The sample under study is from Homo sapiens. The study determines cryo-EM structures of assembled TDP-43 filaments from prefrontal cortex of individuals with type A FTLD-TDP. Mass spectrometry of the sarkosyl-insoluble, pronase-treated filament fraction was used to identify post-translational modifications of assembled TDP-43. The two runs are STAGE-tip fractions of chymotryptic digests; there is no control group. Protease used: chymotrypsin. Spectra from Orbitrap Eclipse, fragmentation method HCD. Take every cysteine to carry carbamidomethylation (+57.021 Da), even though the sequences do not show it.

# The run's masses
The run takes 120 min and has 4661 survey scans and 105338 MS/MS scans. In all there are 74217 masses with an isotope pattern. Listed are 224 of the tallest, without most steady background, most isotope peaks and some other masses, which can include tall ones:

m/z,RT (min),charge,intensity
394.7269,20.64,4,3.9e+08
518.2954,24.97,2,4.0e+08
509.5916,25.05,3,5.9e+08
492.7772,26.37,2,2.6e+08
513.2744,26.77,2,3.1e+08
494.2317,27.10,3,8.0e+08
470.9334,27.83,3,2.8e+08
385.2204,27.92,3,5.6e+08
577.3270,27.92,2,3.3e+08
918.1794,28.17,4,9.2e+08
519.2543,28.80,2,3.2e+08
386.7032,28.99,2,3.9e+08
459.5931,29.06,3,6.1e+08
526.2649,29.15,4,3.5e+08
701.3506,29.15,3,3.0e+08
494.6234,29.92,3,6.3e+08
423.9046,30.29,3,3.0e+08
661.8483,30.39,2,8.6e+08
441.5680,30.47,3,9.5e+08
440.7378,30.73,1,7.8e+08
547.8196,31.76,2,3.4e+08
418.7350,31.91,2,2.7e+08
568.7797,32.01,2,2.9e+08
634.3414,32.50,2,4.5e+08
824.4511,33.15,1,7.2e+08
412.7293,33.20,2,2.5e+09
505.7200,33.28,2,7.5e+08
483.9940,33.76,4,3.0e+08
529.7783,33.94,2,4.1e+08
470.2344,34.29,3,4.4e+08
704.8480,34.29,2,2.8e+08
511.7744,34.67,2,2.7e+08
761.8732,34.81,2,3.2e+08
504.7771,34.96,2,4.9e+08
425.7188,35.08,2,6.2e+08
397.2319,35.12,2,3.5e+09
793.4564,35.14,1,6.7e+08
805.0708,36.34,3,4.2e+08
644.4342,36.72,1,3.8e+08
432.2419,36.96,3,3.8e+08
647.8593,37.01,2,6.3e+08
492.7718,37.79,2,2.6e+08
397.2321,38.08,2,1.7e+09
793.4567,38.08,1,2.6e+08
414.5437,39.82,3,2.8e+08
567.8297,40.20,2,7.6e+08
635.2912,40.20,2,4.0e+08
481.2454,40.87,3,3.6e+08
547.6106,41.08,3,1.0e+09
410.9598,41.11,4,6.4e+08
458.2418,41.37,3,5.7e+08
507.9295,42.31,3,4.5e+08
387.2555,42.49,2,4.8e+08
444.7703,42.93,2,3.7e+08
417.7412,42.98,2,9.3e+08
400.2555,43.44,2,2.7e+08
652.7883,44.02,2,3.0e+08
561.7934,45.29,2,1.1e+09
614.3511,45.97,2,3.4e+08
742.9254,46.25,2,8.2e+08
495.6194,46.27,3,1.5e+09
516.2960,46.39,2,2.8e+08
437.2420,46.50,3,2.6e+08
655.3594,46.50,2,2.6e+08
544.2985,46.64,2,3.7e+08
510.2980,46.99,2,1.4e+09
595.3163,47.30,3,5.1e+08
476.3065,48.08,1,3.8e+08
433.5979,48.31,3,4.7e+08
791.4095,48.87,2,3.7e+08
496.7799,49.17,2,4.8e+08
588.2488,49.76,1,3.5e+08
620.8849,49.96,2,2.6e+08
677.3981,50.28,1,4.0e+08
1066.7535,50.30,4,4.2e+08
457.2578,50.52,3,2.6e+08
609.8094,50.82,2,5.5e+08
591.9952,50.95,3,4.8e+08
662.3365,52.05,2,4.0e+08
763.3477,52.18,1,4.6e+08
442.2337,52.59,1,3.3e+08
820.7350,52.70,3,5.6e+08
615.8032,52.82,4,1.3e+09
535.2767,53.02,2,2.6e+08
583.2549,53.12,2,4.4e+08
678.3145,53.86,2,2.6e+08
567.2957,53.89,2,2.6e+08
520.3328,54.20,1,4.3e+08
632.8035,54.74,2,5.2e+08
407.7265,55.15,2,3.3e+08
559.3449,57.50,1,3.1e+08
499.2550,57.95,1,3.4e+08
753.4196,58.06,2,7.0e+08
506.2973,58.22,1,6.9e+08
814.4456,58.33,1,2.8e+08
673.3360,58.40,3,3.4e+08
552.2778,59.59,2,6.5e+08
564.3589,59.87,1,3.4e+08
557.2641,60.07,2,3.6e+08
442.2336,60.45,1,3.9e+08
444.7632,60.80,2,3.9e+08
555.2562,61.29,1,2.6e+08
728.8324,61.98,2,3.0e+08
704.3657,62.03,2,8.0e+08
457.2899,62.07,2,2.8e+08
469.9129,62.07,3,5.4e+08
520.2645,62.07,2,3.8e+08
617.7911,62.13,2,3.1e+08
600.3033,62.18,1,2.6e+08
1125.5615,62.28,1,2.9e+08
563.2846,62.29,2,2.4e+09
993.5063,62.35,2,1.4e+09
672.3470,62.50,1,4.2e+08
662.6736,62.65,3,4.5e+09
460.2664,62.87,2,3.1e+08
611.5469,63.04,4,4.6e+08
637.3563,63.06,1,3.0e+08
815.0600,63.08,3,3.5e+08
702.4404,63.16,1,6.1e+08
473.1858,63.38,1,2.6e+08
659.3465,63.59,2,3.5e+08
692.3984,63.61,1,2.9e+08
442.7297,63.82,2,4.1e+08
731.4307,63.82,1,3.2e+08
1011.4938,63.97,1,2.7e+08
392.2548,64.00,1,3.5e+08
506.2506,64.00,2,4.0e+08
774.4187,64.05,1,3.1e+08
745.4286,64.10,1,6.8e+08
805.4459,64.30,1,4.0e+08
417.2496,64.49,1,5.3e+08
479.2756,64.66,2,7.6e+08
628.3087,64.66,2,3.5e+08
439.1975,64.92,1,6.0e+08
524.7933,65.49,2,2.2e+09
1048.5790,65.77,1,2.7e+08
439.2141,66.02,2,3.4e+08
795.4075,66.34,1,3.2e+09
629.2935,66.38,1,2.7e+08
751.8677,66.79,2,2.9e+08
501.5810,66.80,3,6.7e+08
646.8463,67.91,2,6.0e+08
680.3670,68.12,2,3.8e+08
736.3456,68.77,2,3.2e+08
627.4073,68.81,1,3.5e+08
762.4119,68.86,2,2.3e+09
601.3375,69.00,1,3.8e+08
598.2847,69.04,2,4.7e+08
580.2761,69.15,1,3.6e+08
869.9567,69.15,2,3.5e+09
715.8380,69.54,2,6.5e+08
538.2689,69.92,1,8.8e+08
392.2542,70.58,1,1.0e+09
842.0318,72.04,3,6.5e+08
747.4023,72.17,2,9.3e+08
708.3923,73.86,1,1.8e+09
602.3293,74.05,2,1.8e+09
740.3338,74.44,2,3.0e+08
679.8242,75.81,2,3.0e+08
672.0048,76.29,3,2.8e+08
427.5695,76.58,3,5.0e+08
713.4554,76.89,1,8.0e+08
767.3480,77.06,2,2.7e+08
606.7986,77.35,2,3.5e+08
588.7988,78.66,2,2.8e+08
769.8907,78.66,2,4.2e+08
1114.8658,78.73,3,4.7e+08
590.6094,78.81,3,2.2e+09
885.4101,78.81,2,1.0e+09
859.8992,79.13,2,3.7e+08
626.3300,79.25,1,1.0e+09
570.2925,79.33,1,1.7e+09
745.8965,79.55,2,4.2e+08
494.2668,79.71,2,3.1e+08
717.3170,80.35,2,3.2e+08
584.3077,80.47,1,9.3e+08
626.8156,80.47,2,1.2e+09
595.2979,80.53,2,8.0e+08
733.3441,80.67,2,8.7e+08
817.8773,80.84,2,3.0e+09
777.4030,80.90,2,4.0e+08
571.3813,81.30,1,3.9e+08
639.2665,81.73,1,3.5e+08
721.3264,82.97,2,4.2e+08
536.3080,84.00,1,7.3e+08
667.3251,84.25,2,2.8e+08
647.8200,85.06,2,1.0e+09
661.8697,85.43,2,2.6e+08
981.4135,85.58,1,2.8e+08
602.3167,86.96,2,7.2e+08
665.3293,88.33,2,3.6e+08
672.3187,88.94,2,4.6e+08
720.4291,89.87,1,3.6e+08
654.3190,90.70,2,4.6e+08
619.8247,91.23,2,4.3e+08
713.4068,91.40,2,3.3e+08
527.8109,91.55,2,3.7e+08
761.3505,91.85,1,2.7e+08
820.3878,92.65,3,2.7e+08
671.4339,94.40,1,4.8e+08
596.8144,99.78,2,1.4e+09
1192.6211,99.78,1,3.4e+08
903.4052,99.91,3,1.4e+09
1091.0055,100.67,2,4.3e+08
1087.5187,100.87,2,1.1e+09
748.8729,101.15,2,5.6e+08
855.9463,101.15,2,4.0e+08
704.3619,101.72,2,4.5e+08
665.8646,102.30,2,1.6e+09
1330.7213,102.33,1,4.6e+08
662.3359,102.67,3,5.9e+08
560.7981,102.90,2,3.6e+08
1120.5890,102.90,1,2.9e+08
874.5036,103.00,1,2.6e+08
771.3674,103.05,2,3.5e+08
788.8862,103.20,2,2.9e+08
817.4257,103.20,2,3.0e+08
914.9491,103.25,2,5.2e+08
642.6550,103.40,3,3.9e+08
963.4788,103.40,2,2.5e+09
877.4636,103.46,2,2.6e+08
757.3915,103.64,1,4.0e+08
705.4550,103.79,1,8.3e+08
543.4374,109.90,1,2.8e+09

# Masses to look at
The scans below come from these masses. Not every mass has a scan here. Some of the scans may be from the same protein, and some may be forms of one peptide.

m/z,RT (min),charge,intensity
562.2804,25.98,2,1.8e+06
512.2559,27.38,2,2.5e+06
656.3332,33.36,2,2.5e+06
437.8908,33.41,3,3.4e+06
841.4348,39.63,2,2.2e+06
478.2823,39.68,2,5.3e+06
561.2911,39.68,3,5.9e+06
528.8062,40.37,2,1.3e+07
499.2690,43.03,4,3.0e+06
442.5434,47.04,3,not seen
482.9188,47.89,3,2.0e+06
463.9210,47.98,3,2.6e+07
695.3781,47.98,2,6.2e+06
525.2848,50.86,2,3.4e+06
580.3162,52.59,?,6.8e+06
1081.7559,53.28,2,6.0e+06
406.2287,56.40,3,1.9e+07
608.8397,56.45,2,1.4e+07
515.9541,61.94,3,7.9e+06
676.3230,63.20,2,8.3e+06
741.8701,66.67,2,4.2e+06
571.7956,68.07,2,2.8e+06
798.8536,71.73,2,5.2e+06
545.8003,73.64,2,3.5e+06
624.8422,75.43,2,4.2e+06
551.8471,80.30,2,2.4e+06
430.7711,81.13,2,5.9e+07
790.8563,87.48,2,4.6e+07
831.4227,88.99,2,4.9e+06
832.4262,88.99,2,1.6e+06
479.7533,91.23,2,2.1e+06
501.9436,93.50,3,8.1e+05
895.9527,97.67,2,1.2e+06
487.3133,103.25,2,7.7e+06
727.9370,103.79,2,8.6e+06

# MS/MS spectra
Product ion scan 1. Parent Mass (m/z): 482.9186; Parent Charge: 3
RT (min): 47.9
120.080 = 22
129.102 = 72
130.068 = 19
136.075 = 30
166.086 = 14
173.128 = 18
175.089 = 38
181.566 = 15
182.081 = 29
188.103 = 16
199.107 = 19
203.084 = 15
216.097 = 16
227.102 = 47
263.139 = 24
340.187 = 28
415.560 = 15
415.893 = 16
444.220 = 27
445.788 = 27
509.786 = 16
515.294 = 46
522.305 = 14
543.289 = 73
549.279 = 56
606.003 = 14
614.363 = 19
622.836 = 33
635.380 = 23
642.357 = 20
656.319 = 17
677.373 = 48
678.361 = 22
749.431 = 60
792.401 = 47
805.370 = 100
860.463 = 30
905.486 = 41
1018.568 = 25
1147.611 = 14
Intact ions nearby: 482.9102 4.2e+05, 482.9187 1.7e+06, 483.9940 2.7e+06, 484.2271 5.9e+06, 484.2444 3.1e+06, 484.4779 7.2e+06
Assignments:
m/z 182.081: y1 +Y
m/z 549.279: y5
m/z 677.373: y6 +K
m/z 792.401: y7 +D
m/z 905.486: y8 +I
m/z 1018.568: y9 +I
m/z 509.786: y9 2+
m/z 1147.611: y10 +E
m/z 622.836: y11 2+ +P
m/z 415.560: y11 3+
m/z 203.084: b2 +MA
m/z 175.089: a2
m/z 340.187: internal PEI
m/z 136.075: Imm-Y
m/z 415.893: y11 3+ iso1
First choice: MAPEIIDKGPRGY
Confidence: 0.99

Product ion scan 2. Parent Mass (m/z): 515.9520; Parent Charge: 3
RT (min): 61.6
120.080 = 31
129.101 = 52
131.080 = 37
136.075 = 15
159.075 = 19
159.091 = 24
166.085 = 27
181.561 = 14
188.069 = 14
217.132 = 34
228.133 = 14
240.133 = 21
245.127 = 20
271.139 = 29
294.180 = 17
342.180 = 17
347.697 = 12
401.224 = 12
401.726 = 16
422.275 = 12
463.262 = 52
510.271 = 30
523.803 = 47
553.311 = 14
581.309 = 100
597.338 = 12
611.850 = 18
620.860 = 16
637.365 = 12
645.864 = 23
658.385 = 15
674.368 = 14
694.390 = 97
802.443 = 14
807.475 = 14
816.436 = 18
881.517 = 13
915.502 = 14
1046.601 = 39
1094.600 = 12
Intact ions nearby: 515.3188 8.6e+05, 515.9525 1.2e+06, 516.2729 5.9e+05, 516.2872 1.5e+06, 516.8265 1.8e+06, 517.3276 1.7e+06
Assignments:
m/z 166.085: y1 +F
m/z 294.180: y2 +K
m/z 422.275: y3 +K
m/z 637.365: y5 +SQ
m/z 694.390: y6 +G
m/z 347.697: y6 2+
m/z 807.475: y7 +I
m/z 1046.601: y10 +PAA
m/z 523.803: y10 2+
m/z 597.338: y11 2+ +F
m/z 645.864: y12 2+ +P
m/z 463.262: y13 3+ +P
m/z 159.075: b2 +SA
m/z 131.080: a2
m/z 228.133: a3
m/z 510.271: parent-NH3 3+
m/z 217.132: internal PF-CO
m/z 240.133: internal PAA
m/z 245.127: internal PF
m/z 342.180: internal PPF
m/z 581.309: internal PPFPAA
m/z 120.080: Imm-F
First choice: SAPPFPAAIGSQKKF
Confidence: 0.99

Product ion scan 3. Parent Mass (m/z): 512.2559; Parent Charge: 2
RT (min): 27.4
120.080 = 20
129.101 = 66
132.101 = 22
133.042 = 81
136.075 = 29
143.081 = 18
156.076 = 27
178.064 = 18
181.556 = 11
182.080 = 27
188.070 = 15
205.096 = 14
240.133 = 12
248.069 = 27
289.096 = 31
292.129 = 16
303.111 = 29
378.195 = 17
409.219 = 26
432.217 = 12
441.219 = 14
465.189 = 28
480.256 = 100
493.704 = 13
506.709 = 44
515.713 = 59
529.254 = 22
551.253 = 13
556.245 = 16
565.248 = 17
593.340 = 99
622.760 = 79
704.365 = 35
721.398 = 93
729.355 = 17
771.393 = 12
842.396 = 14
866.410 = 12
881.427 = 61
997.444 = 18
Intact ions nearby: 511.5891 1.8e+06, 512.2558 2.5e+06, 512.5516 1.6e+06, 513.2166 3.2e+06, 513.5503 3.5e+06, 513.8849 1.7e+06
Assignments:
m/z 182.080: y1 +Y
m/z 409.219: y3 +RA
m/z 480.256: y4 +A
m/z 593.340: y5 +I
m/z 721.398: y6 +Q
m/z 881.427: y7 +C
m/z 441.219: y7 2+
m/z 143.081: b2 +AA
m/z 303.111: b3 +C
m/z 771.393: b7
m/z 704.365: y6-NH3
m/z 289.096: internal CQ
m/z 133.042: Imm-C(cam)
m/z 136.075: Imm-Y
First choice: AACQIARAY
Confidence: 0.99

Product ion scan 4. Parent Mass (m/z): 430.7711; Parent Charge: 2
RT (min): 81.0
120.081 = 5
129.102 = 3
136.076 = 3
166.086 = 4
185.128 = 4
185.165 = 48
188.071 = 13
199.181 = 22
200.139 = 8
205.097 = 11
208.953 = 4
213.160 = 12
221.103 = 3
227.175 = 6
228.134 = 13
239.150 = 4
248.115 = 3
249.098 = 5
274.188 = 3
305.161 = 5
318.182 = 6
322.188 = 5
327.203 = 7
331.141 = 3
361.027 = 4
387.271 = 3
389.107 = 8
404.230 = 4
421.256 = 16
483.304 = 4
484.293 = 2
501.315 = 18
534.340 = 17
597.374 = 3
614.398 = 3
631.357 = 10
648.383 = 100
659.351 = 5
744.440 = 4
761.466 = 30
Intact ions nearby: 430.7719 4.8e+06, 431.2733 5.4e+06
Assignments:
m/z 166.086: y1 +F
m/z 322.188: y2 +R
m/z 421.256: y3 +V
m/z 534.340: y4 +I
m/z 648.383: y5 +N
m/z 761.466: y6 +L
m/z 213.160: b2 +VL
m/z 327.203: b3 +N
m/z 305.161: y2-NH3
m/z 404.230: y3-NH3
m/z 631.357: y5-NH3
m/z 744.440: y6-NH3
m/z 185.165: a2
m/z 200.139: internal LN-CO
m/z 228.134: internal LN
m/z 483.304: internal NIVR
m/z 120.081: Imm-F
First choice: VLNIVRF
Confidence: 0.95

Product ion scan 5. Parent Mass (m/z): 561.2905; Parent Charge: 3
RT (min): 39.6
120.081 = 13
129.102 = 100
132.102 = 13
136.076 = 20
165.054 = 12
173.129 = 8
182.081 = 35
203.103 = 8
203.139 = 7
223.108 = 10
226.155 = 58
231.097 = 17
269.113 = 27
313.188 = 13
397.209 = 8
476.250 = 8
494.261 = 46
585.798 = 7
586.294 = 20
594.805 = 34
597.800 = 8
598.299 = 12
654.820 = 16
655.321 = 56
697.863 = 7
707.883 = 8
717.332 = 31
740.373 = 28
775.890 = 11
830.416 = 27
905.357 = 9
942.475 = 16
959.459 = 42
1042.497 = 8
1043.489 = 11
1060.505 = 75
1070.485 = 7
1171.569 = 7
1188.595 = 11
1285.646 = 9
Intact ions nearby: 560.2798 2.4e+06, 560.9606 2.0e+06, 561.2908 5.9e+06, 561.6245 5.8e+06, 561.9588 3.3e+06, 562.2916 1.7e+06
Assignments:
m/z 182.081: y1 +Y
m/z 269.113: y2 +S
m/z 397.209: y3 +K
m/z 494.261: y4 +P
m/z 1188.595: b10
m/z 594.805: b10 2+
m/z 1285.646: b11 +P
m/z 476.250: y4-H2O
m/z 959.459: y8-NH3
m/z 1171.569: b10-NH3
m/z 585.798: b10-H2O 2+
m/z 586.294: b10-NH3 2+
m/z 313.188: internal PKS
m/z 120.081: Imm-F
m/z 136.076: Imm-Y
First choice: KTEISFRPNDPKSY
Confidence: 0.90

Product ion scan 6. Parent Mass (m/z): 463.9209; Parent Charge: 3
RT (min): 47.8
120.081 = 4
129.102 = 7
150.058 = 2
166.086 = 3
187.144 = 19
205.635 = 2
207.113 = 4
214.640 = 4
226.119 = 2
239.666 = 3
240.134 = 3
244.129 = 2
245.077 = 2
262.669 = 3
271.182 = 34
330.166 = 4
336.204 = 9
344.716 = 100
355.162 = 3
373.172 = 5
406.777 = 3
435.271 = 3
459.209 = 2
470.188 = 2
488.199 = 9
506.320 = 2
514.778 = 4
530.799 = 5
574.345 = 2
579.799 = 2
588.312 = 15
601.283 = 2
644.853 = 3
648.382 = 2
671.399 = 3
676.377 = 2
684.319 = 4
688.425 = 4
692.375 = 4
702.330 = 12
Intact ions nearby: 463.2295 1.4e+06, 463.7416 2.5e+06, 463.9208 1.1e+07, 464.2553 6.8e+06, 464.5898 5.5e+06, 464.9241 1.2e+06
Assignments:
m/z 166.086: y1 +F
m/z 435.271: y3 +RL
m/z 688.425: y5 +PR
m/z 344.716: y5 2+
m/z 530.799: y8 2+ +EKD
m/z 588.312: y9 2+ +D
m/z 644.853: y10 2+ +L
m/z 330.166: b3 +TLD
m/z 459.209: b4 +E
m/z 702.330: b6 +KD
m/z 574.345: y4-NH3
m/z 671.399: y5-NH3
m/z 336.204: y5-NH3 2+
m/z 579.799: y9-NH3 2+
m/z 684.319: b6-H2O
m/z 187.144: a2
m/z 244.129: internal KD
m/z 245.077: internal DE
m/z 355.162: internal DEK-H2O
m/z 373.172: internal DEK
m/z 488.199: internal DEKD
m/z 120.081: Imm-F
First choice: TLDEKDPRRLF
Confidence: 0.99

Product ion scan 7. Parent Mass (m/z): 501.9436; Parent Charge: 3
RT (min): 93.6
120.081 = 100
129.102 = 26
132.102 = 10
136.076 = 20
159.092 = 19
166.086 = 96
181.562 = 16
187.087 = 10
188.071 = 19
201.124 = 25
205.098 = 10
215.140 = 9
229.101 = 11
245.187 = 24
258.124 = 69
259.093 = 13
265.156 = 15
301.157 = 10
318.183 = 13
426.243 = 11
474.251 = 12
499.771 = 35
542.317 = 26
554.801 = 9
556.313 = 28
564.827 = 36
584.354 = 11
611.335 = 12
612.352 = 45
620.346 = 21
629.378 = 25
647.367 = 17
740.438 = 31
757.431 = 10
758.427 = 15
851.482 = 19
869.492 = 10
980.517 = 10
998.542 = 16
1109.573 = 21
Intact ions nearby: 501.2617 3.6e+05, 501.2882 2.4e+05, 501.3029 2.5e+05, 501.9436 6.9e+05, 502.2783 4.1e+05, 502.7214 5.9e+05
Assignments:
m/z 166.086: y1 +F
m/z 265.156: y2 +V
m/z 612.352: b5
m/z 740.438: b6 +K
m/z 869.492: b7 +E
m/z 998.542: b8 +E
m/z 499.771: b8 2+
m/z 556.313: b9 2+ +L
m/z 620.346: b10 2+ +Q
m/z 851.482: b7-H2O
m/z 426.243: b7-H2O 2+
m/z 980.517: b8-H2O
m/z 611.335: b10-H2O 2+
m/z 201.124: a2
m/z 584.354: a5
m/z 259.093: internal EE
m/z 120.081: Imm-F
First choice: DIRNLKEELQVF
Confidence: 0.99

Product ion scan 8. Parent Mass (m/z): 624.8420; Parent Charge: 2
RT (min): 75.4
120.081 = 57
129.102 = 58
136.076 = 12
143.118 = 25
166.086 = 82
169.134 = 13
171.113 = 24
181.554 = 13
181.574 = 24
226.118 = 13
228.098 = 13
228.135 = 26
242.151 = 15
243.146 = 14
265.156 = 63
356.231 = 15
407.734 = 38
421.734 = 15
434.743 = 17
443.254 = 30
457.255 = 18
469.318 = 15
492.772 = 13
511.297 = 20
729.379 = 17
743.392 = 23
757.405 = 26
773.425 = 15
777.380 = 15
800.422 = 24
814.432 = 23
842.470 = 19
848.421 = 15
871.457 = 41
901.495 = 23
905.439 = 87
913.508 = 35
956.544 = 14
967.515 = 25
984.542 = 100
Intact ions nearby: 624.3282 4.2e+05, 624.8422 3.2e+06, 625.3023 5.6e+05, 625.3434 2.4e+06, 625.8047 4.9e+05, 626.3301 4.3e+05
Assignments:
m/z 166.086: y1 +F
m/z 265.156: y2 +V
m/z 228.135: b2 +IN
m/z 356.231: b3 +K
m/z 469.318: b4 +I
m/z 743.392: b6 +NC
m/z 842.470: b7 +V
m/z 421.734: b7 2+
m/z 913.508: b8 +A
m/z 457.255: b8 2+
m/z 984.542: b9 +A
m/z 492.772: b9 2+
m/z 967.515: b9-NH3
m/z 956.544: a9
m/z 143.118: internal VA-CO
m/z 171.113: internal VA
m/z 242.151: internal VAA
m/z 243.146: internal NK
m/z 120.081: Imm-F
First choice: INKINCVAAVF
Confidence: 0.99

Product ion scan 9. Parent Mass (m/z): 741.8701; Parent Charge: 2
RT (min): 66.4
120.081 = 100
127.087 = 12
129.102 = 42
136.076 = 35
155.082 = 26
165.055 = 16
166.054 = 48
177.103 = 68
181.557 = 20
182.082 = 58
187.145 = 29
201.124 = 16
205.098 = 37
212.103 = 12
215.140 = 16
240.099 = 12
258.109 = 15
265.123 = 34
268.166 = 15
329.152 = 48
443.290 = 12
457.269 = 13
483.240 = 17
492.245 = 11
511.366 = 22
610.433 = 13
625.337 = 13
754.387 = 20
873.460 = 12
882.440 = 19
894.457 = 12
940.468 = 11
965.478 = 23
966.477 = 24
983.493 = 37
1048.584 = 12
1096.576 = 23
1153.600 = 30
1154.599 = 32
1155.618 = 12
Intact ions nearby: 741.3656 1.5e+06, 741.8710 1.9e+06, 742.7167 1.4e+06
Assignments:
m/z 182.082: y1 +Y
m/z 329.152: y2 +F
m/z 155.082: b2 +GP
m/z 268.166: b3 +L
m/z 625.337: b6 +KDN
m/z 754.387: b7 +E
m/z 882.440: b8 +Q
m/z 983.493: b9 +T
m/z 492.245: b9 2+
m/z 1096.576: b10 +I
m/z 1153.600: b11 +G
m/z 965.478: b9-H2O
m/z 966.477: b9-NH3
m/z 483.240: b9-H2O 2+
m/z 127.087: a2
m/z 177.103: internal GF-CO
m/z 187.145: internal TI-CO
m/z 205.098: internal GF
m/z 215.140: internal TI
m/z 240.099: internal EQ-H2O
m/z 258.109: internal EQ
m/z 120.081: Imm-F
m/z 136.076: Imm-Y
m/z 1154.599: b11 iso1
First choice: GPLKDNEQTIGFY as its M+1 isotope
Confidence: 0.99

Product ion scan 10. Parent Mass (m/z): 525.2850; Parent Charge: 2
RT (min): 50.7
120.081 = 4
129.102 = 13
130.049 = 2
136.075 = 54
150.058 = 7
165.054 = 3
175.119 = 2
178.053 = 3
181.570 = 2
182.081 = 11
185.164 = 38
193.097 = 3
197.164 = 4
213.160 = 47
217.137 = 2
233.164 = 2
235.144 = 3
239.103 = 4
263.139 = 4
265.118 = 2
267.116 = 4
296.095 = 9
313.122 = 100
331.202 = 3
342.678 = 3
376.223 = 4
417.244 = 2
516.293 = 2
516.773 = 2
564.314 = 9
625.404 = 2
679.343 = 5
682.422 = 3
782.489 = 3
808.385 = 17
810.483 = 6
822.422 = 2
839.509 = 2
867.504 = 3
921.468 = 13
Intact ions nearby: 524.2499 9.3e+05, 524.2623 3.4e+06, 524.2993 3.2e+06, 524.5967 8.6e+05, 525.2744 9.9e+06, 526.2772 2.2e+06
Assignments:
m/z 175.119: y1 +R
m/z 417.244: y3 +LE
m/z 564.314: y4 +F
m/z 679.343: y5 +D
m/z 808.385: y6 +E
m/z 921.468: y7 +I
m/z 516.773: parent-NH3 2+
m/z 120.081: Imm-F
First choice: KIEDFLER
Confidence: 0.75
Runners-up: KLEDFRLE (0.10)

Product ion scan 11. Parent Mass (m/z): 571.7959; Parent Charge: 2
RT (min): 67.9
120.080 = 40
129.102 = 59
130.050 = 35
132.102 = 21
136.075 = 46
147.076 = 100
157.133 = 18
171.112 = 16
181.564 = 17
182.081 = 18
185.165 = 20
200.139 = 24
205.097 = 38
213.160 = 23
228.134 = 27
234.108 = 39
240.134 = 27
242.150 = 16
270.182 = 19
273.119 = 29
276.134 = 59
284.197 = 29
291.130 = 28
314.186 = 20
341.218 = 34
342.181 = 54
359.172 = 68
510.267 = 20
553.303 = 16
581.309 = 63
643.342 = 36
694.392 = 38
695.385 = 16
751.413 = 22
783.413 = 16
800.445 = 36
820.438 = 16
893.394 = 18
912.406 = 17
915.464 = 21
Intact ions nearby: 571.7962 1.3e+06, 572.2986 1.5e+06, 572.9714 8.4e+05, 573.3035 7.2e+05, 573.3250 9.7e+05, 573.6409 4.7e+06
Against scan 2, the neutral mass is about 403.26 Da lighter. Moved by the same mass: scan 2's y5 to 234.108 (y2 here), y6 to 291.130 (y3 here), y10 to 643.342 (y7 here).
Assignments:
m/z 147.076: y1 +Q
m/z 234.108: y2 +S
m/z 291.130: y3 +G
m/z 643.342: y7
m/z 130.050: y1-NH3
m/z 273.119: y3-H2O
m/z 228.134: a3
m/z 240.134: internal PAA
m/z 242.150: internal AIG
m/z 342.181: internal PPF
m/z 510.267: internal PPFPA
m/z 581.309: internal PPFPAA
m/z 120.080: Imm-F
First choice: SAPPFPAAIGSQ
Confidence: 0.90

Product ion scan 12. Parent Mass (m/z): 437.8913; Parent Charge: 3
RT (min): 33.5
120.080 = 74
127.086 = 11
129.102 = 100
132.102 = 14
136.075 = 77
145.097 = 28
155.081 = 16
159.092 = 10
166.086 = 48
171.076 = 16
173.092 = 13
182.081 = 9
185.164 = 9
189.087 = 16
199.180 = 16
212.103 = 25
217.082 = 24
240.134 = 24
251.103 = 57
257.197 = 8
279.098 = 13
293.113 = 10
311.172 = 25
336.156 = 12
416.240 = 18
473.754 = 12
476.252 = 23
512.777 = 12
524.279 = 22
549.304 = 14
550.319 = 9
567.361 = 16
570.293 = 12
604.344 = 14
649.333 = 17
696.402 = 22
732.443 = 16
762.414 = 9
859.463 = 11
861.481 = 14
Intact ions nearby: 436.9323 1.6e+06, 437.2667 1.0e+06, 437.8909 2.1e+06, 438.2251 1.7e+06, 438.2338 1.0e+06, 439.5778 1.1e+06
Assignments:
m/z 166.086: y1 +F
m/z 476.252: y4 +PNV
m/z 604.344: y5 +K
m/z 732.443: y6 +K
m/z 861.481: y7 +E
m/z 512.777: y8 2+ +Y
m/z 570.293: y9 2+ +D
m/z 173.092: b2 +AT
m/z 155.081: b2-H2O
m/z 145.097: a2
m/z 311.172: internal PNV
m/z 549.304: internal YEKK
m/z 120.080: Imm-F
m/z 136.075: Imm-Y
First choice: ATDYEKKPNVF
Confidence: 0.99

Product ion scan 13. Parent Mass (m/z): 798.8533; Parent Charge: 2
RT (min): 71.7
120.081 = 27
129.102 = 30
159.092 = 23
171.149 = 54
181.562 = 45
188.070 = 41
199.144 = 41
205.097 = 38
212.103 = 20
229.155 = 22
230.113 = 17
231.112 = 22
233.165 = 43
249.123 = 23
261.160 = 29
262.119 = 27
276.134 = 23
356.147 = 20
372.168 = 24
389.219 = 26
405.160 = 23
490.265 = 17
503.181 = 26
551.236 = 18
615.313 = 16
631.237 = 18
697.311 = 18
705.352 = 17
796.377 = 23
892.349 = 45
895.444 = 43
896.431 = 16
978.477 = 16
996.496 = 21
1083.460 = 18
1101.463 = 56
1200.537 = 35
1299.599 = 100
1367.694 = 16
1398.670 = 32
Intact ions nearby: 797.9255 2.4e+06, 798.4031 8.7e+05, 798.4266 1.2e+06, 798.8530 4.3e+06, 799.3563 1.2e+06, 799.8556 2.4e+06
Assignments:
m/z 205.097: y1 +W
m/z 262.119: y2 +G
m/z 892.349: y7
m/z 261.160: b2 +LF
m/z 389.219: b3 +Q
m/z 490.265: b4 +T
m/z 705.352: b6 +QS
m/z 372.168: y3-H2O
m/z 233.165: a2
m/z 356.147: internal PEE
m/z 503.181: internal PEEM(+15.99)
m/z 631.237: internal PEEM(+15.99)Q
m/z 120.081: Imm-F
m/z 159.092: Imm-W
First choice: LFQTQSPEEM(+15.99)QGW
Confidence: 0.99

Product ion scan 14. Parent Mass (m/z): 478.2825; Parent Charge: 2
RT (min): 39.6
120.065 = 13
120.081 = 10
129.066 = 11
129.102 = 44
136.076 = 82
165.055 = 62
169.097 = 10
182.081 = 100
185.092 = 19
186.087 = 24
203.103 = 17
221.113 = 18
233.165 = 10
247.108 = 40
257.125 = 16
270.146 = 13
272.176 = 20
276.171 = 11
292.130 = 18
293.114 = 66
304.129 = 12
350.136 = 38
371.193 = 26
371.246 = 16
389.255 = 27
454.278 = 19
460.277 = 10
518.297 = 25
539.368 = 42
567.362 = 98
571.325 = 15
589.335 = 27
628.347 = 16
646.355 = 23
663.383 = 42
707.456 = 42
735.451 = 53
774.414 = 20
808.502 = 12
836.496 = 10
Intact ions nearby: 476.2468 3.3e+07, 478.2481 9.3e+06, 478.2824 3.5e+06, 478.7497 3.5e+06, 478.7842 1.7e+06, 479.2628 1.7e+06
Assignments:
m/z 120.065: y1 +T
m/z 221.113: y2 +T
m/z 454.278: b4
m/z 567.362: b5 +L
m/z 735.451: b7 +PA
m/z 836.496: b8 +T
m/z 203.103: y2-H2O
m/z 371.193: y4-H2O
m/z 539.368: a5
m/z 707.456: a7
m/z 808.502: a8
m/z 270.146: internal PAT
First choice: SRPLLPATT
Confidence: 0.99

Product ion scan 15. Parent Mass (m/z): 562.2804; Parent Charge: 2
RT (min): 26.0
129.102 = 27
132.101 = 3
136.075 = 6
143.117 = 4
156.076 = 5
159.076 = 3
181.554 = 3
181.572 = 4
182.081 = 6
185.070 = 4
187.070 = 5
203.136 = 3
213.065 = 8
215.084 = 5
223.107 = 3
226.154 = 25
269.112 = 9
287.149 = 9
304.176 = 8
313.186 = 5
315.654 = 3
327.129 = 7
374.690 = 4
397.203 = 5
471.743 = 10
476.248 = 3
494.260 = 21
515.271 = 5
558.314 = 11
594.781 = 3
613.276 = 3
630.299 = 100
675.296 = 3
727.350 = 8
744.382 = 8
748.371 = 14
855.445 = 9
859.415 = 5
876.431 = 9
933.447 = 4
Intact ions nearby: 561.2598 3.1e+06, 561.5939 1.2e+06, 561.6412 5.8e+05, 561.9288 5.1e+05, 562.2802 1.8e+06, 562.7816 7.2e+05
Compared with scan 5, this peptide measures about 558.30 Da lighter. The peaks in common include scan 5's y1, y2, y3 and y4. Shifted by that mass, divided by the ion's charge: that scan's b10 to 630.299 (b5 here), b10 2+ to 315.654 (b5 2+ here), b11 to 727.350 (b6 here).
Assignments:
m/z 182.081: y1 +Y
m/z 269.112: y2 +S
m/z 397.203: y3 +K
m/z 494.260: y4 +P
m/z 304.176: b2 +FR
m/z 515.271: b4 +PN
m/z 630.299: b5 +D
m/z 315.654: b5 2+
m/z 727.350: b6 +P
m/z 855.445: b7 +K
m/z 471.743: b8 2+ +S
m/z 476.248: y4-H2O
m/z 287.149: b2-NH3
m/z 613.276: b5-NH3
m/z 226.154: internal PK
m/z 313.186: internal PKS
m/z 327.129: internal PND
m/z 136.075: Imm-Y
First choice: FRPNDPKSY
Confidence: 0.99

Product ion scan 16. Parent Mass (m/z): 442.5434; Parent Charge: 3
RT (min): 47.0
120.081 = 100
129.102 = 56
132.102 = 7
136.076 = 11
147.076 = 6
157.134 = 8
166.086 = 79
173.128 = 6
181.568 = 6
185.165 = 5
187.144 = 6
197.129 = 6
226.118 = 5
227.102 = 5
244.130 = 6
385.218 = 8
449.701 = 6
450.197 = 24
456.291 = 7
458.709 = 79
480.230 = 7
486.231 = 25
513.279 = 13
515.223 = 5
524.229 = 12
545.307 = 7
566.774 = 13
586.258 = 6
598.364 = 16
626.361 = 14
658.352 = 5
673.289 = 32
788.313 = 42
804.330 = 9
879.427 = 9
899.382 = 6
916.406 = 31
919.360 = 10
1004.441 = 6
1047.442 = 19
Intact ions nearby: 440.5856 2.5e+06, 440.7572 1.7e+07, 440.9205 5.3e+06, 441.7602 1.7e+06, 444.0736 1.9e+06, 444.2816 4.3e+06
Assignments:
m/z 166.086: y1 +F
m/z 244.130: b2 +KD
m/z 916.406: b8
m/z 458.709: b8 2+
m/z 1047.442: b9 +M
m/z 524.229: b9 2+
m/z 226.118: b2-H2O
m/z 227.102: b2-NH3
m/z 899.382: b8-NH3
m/z 449.701: b8-H2O 2+
m/z 450.197: b8-NH3 2+
m/z 515.223: b9-H2O 2+
m/z 120.081: Imm-F
First choice: KDSAQRDDMIF
Confidence: 0.90

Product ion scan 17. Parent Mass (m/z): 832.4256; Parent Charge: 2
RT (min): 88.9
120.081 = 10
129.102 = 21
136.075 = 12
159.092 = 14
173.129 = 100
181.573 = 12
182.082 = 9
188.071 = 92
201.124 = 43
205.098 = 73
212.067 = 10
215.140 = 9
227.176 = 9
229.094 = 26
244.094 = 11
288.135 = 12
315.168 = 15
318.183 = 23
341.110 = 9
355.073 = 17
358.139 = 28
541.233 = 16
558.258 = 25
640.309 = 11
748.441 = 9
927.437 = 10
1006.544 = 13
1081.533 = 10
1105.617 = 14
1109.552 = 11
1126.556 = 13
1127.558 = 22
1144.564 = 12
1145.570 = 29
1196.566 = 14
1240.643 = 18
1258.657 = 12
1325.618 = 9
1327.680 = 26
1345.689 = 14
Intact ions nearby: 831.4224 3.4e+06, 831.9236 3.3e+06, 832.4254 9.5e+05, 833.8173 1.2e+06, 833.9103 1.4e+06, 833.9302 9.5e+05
Assignments:
m/z 205.098: y1 +W
m/z 318.183: y2 +I
m/z 201.124: b2 +SI
m/z 315.168: b3 +N
m/z 558.258: b5 +NE
m/z 1144.564: b10
m/z 541.233: b5-NH3
m/z 640.309: b6-NH3
m/z 1126.556: b10-H2O
m/z 173.129: a2
m/z 358.139: internal NNE
m/z 159.092: Imm-W
m/z 1127.558: b10-H2O iso1
m/z 1145.570: b10 iso1
First choice: SINNEVEEKTISIW as its M+2 isotope
Confidence: 0.90

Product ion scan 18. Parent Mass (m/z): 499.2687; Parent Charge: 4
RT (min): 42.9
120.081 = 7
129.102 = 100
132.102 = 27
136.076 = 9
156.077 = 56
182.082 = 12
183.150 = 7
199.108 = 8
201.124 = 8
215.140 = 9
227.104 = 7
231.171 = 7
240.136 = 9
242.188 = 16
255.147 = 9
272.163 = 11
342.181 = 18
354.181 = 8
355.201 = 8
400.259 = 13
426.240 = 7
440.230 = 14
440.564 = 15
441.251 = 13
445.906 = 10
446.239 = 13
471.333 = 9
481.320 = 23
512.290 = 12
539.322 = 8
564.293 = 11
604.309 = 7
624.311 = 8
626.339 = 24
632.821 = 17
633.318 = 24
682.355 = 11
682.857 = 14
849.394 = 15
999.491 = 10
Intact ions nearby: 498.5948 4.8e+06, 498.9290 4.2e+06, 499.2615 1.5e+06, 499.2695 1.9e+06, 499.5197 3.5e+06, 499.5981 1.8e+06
Assignments:
m/z 156.077: y1 +H
m/z 255.147: y2 +V
m/z 342.181: y3 +S
m/z 441.251: y4 +V
m/z 512.290: y5 +A
m/z 626.339: y6 +N
m/z 355.201: b3 +KPE
m/z 564.293: b10 2+
m/z 272.163: internal ALS
m/z 400.259: internal KALS
m/z 426.240: internal PEKA
m/z 539.322: internal PEKAL
First choice: KPEKALSEEDLKNAVSVH
Confidence: 0.90

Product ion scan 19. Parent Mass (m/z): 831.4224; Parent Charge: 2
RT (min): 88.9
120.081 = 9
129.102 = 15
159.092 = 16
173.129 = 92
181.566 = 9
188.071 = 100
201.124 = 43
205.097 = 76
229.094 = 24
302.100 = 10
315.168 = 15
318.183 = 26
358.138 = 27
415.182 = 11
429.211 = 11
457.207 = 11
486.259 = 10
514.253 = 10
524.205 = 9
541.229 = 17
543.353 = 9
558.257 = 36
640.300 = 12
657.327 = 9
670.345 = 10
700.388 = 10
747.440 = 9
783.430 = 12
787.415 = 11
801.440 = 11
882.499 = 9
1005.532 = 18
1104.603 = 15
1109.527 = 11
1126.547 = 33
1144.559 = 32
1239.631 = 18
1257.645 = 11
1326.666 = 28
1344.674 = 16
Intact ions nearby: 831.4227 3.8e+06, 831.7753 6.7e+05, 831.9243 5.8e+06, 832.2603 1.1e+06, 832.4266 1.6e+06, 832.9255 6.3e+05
Assignments:
m/z 205.097: y1 +W
m/z 318.183: y2 +I
m/z 747.440: y6
m/z 1005.532: y8 +EE
m/z 1104.603: y9 +V
m/z 201.124: b2 +SI
m/z 315.168: b3 +N
m/z 429.211: b4 +N
m/z 558.257: b5 +E
m/z 657.327: b6 +V
m/z 1144.559: b10
m/z 1257.645: b11 +I
m/z 1344.674: b12 +S
m/z 541.229: b5-NH3
m/z 640.300: b6-NH3
m/z 1126.547: b10-H2O
m/z 1239.631: b11-H2O
m/z 1326.666: b12-H2O
m/z 173.129: a2
m/z 229.094: internal NN
m/z 358.138: internal NNE
m/z 457.207: internal NNEV
m/z 486.259: internal VEEK
m/z 159.092: Imm-W
First choice: SINNEVEEKTISIW
Confidence: 0.99

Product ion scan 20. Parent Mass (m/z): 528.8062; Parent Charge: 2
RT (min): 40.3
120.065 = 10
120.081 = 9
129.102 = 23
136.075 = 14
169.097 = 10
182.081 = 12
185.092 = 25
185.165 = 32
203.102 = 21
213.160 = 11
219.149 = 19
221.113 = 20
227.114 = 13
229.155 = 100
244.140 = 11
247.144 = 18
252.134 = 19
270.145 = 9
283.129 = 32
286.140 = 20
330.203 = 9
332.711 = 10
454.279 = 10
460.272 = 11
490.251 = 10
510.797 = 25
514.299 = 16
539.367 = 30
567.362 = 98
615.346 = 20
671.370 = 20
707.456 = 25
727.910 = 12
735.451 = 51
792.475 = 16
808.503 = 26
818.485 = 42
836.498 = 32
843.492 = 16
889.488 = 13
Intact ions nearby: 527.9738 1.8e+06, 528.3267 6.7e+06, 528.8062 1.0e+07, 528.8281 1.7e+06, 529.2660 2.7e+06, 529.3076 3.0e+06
Relative to scan 14, the neutral mass is about 101.05 Da heavier. The peaks in common include scan 14's b4, b5, b7, b8, y1 and y2.
Assignments:
m/z 120.065: y1 +T
m/z 221.113: y2 +T
m/z 490.251: y5 +PAT
m/z 244.140: b2 +SR
m/z 454.279: b4 +PL
m/z 567.362: b5 +L
m/z 332.711: b6 2+ +P
m/z 735.451: b7 +A
m/z 836.498: b8 +T
m/z 203.102: y2-H2O
m/z 227.114: b2-NH3
m/z 818.485: b8-H2O
m/z 460.272: b9-H2O 2+
m/z 539.367: a5
m/z 707.456: a7
m/z 808.503: a8
m/z 252.134: internal PAT-H2O
m/z 270.145: internal PAT
First choice: SRPLLPATTT
Confidence: 0.99

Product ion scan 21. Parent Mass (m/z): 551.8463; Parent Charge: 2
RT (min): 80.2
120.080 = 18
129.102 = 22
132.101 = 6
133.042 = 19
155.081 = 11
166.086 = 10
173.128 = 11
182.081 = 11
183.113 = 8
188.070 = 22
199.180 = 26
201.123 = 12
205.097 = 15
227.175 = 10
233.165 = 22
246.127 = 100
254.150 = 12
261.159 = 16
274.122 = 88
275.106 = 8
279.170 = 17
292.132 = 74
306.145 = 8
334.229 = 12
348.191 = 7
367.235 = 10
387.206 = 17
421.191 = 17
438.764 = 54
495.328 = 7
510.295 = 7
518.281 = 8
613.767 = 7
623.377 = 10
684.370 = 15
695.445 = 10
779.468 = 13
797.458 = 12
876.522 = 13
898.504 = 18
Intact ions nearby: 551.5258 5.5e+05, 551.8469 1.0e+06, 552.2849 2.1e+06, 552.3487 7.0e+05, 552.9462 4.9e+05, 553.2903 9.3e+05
Assignments:
m/z 182.081: y1 +Y
m/z 510.295: y4 +KTV
m/z 623.377: y5 +I
m/z 779.468: y7 +GV
m/z 876.522: y8 +P
m/z 438.764: y8 2+
m/z 227.175: b2 +LL
m/z 199.180: a2
First choice: LLPGVIKTVY
Confidence: 0.95

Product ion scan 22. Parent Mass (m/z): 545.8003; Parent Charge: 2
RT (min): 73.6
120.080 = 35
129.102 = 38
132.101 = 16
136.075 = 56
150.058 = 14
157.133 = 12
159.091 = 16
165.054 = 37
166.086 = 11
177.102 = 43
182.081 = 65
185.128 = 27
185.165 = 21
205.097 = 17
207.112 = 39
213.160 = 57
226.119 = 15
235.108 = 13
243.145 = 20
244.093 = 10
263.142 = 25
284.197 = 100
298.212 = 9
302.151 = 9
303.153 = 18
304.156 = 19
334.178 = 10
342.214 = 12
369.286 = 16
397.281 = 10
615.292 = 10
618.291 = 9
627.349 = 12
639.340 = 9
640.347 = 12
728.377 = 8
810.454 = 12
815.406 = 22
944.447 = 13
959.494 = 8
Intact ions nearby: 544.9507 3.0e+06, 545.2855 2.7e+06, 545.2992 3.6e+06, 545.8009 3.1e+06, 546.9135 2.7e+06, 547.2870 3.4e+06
Assignments:
m/z 132.101: y1 +L
m/z 205.097: b2 +GF
m/z 618.291: b6
m/z 959.494: b9 +NKV
m/z 213.160: y2-H2O
m/z 177.102: a2
m/z 120.080: Imm-F
First choice: GFQDAVNKVL
Confidence: 0.90

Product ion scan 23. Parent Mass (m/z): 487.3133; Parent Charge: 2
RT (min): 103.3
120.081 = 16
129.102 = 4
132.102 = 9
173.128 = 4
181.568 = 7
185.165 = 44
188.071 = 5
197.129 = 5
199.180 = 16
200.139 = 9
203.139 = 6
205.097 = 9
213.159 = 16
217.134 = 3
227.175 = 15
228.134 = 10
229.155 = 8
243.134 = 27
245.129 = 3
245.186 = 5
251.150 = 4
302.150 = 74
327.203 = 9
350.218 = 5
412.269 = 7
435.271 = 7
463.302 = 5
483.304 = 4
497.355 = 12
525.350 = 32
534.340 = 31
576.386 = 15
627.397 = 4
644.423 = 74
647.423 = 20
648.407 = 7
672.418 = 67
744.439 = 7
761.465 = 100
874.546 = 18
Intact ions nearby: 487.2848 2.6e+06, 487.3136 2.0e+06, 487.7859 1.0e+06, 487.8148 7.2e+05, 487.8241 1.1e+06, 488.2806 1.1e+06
Compared with scan 4, this peptide measures about 113.08 Da heavier. The peaks in common include scan 4's b2 and b3. Shifted by that mass: that scan's y2 to 435.271 (y3 here), y3 to 534.340 (y4 here), y4 to 647.423 (y5 here), y5 to 761.465 (y6 here), y6 to 874.546 (y7 here).
Assignments:
m/z 132.102: y1 +L
m/z 435.271: y3 +RF
m/z 534.340: y4 +V
m/z 647.423: y5 +I
m/z 761.465: y6 +N
m/z 874.546: y7 +L
m/z 213.159: b2 +VL
m/z 327.203: b3 +N
m/z 744.439: y6-NH3
m/z 185.165: a2
m/z 483.304: internal NIVR
m/z 120.081: Imm-F
First choice: VLNIVRFL
Confidence: 0.99

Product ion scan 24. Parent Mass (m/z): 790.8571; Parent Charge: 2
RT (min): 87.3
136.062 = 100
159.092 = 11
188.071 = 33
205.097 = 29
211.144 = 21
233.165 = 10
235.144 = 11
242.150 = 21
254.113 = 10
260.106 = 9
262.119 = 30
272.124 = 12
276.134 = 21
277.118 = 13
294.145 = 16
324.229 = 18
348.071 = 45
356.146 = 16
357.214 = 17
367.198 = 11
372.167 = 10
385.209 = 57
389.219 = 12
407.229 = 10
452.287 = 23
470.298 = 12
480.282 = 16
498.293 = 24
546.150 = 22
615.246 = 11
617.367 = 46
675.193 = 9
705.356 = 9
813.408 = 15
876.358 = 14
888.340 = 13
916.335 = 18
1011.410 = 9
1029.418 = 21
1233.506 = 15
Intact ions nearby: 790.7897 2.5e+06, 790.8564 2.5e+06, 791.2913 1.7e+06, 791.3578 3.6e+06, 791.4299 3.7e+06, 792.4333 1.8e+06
Relative to scan 13, the neutral mass is about 15.99 Da lighter. The peaks in common include that scan's b3, b6, y1 and y2. Moved by the same mass: scan 13's y7 to 876.358.
Assignments:
m/z 205.097: y1 +W
m/z 262.119: y2 +G
m/z 876.358: y7
m/z 389.219: b3 +LFQ
m/z 705.356: b6 +TQS
m/z 372.167: y3-H2O
m/z 233.165: a2
m/z 159.092: Imm-W
First choice: LFQTQSPEEMQGW
Confidence: 0.90

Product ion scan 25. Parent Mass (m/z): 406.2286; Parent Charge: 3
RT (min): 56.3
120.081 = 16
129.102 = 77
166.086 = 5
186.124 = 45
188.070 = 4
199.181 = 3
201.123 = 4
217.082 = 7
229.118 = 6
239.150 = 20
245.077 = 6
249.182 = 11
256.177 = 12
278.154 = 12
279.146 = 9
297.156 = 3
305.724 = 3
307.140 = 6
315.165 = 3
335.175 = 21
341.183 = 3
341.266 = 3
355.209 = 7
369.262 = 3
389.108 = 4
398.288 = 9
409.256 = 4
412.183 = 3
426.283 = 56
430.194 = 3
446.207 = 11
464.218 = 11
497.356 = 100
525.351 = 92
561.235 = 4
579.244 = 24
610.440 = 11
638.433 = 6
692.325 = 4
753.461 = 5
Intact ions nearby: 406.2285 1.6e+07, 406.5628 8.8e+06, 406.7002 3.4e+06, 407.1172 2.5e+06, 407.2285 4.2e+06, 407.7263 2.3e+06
Assignments:
m/z 278.154: y2 +KM
m/z 335.175: y3 +G
m/z 464.218: y4 +E
m/z 579.244: y5 +D
m/z 692.325: y6 +L
m/z 256.177: b2 +VR
m/z 369.262: b3 +I
m/z 426.283: b4 +G
m/z 525.351: b5 +V
m/z 638.433: b6 +L
m/z 753.461: b7 +D
m/z 446.207: y4-H2O
m/z 561.235: y5-H2O
m/z 239.150: b2-NH3
m/z 120.081: b2-NH3 2+
m/z 409.256: b4-NH3
m/z 341.266: a3
m/z 398.288: a4
m/z 497.356: a5
m/z 610.440: a6
m/z 186.124: internal GK
m/z 201.123: internal LD-CO
m/z 217.082: internal DE-CO
m/z 229.118: internal LD
m/z 245.077: internal DE
m/z 297.156: internal EGK-H2O
m/z 315.165: internal EGK
m/z 430.194: internal DEGK
First choice: VRIGVLDEGKM
Confidence: 0.99

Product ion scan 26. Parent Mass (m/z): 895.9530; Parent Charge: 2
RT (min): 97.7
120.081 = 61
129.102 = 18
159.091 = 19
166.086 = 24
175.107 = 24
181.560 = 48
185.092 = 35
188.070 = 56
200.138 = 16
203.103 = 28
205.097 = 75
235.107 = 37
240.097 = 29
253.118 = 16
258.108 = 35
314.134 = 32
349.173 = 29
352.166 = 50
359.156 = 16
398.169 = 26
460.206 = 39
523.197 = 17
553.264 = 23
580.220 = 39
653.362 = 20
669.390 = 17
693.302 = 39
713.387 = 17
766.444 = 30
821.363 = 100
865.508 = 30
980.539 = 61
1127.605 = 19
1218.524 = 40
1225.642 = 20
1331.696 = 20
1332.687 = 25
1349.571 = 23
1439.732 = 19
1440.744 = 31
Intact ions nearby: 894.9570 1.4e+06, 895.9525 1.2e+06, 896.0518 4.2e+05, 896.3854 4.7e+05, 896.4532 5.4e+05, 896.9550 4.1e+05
Assignments:
m/z 205.097: y1 +W
m/z 352.166: y2 +F
m/z 1331.696: y11
m/z 203.103: b2 +TT
m/z 460.206: b4 +EQ
m/z 1225.642: b11
m/z 1439.732: b13 +VD
m/z 185.092: b2-H2O
m/z 314.134: b3-H2O
m/z 175.107: a2
m/z 359.156: internal TEQ
m/z 653.362: internal PVAKQE
m/z 120.081: Imm-F
m/z 159.091: Imm-W
m/z 1440.744: b13 iso1
First choice: TTEQPVAKQELVDFW
Confidence: 0.90

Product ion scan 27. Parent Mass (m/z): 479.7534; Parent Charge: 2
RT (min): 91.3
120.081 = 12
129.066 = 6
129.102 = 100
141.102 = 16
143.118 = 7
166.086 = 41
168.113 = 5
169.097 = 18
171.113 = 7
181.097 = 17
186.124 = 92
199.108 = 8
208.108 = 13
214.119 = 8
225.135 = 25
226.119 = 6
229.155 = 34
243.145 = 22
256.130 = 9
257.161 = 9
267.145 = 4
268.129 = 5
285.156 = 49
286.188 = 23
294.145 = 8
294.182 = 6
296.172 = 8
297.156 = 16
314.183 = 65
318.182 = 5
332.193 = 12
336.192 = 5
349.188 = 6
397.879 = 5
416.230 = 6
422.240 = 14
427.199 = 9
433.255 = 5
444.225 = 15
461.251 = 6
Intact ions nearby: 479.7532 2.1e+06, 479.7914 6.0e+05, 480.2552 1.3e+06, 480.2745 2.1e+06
Assignments:
m/z 229.155: y2 +PL
m/z 171.113: b2 +GL
m/z 143.118: a2
m/z 120.081: Imm-F
First choice: GLGNSPGFPL
Confidence: 0.60

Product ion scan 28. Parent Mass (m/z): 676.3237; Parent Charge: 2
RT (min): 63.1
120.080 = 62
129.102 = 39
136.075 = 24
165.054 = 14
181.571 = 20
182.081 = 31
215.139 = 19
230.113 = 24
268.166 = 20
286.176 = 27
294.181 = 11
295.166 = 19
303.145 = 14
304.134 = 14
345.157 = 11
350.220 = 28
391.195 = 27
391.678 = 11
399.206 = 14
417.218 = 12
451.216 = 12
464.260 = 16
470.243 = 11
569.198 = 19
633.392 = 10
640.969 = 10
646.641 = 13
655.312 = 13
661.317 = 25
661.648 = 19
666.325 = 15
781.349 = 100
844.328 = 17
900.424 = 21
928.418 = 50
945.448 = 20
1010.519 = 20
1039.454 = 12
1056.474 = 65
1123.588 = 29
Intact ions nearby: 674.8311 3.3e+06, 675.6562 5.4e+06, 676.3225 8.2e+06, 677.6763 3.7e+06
Assignments:
m/z 182.081: y1 +Y
m/z 295.166: y2 +I
m/z 350.220: b3 +VLH
m/z 464.260: b4 +N
m/z 666.325: b6 +SD
m/z 781.349: b7 +D
m/z 928.418: b8 +F
m/z 1056.474: b9 +Q
m/z 1039.454: b9-NH3
m/z 900.424: a8
m/z 120.080: Imm-F
m/z 136.075: Imm-Y
First choice: VLHNSDDFQIY as its M+1 isotope
Confidence: 0.99

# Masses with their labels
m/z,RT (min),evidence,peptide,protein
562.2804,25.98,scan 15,FRPNDPKSY,ATP1B1
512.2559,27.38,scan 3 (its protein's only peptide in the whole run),AACQIARAY,CRYZ (rests on one peptide)
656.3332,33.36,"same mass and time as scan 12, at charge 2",ATDYEKKPNVF,PSD3
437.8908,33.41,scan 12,ATDYEKKPNVF,PSD3
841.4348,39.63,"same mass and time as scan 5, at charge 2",KTEISFRPNDPKSY,ATP1B1
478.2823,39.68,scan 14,SRPLLPATT,PSD3
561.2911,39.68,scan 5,KTEISFRPNDPKSY,ATP1B1
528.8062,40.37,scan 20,SRPLLPATTT,PSD3
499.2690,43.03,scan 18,KPEKALSEEDLKNAVSVH,PSD3
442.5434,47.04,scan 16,KDSAQRDDMIF,ATP1B1
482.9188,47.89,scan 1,MAPEIIDKGPRGY,MAP3K5
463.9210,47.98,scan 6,TLDEKDPRRLF,RPS9
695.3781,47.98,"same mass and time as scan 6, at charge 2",TLDEKDPRRLF,RPS9
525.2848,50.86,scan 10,KIEDFLER (uncertain),"RPS9, if the peptide is right"
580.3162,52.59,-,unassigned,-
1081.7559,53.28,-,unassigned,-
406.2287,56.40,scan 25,VRIGVLDEGKM,RPS9
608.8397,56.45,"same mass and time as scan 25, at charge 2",VRIGVLDEGKM,RPS9
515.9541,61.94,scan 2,SAPPFPAAIGSQKKF,PSD3
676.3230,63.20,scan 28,VLHNSDDFQIY as its M+1 isotope,MAP3K5
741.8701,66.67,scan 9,GPLKDNEQTIGFY as its M+1 isotope,MAP3K5
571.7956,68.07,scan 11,SAPPFPAAIGSQ,PSD3
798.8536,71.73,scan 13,LFQTQSPEEM(+15.99)QGW,PSD3
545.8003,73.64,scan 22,GFQDAVNKVL,MAP3K5
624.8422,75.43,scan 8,INKINCVAAVF,PSD3
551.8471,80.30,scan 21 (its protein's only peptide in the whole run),LLPGVIKTVY,LIG3 (rests on one peptide)
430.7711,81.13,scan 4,VLNIVRF,ATP1B1 (or a close relative)
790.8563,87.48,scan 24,LFQTQSPEEMQGW,PSD3
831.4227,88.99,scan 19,SINNEVEEKTISIW,MAP3K5
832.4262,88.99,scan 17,SINNEVEEKTISIW as its M+2 isotope,MAP3K5
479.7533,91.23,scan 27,GLGNSPGFPL (uncertain),"ATP1B1, if the peptide is right"
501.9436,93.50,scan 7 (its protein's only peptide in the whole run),DIRNLKEELQVF,WDR33 (rests on one peptide)
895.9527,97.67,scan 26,TTEQPVAKQELVDFW,MAP3K5
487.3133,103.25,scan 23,VLNIVRFL,ATP1B1
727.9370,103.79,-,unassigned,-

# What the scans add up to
- Scans 1, 9, 17, 19, 22, 26 and 28: 6 peptides of Mitogen-activated protein kinase kinase kinase 5 (MAP3K5, Q99683). These scans cover residues 528-542, 576-589, 626-636, 771-783, 846-858 and 1133-1142 of its 1374 residues.
- Scans 2, 8, 11, 12, 13, 14, 18, 20 and 24: 8 peptides of PH and SEC7 domain-containing protein 3 (PSD3, Q9NYI0). These scans cover residues 832-849, 856-866 and 877-925 of its 1048 residues.
- Scans 4, 5, 15, 16 and 23: 5 peptides of Sodium/potassium-transporting ATPase subunit beta-1 (ATP1B1, P05026). These scans cover residues 85-98, 102-109 and 113-123 of its 303 residues. 1 of the peptides could also come from a close relative. Scan 27 may belong here too.
- Scans 6 and 25: 2 peptides of Small ribosomal subunit protein uS4 (RPS9, P46781). These scans cover residues 62-72 and 82-92 of its 194 residues. Scan 10 may belong here too.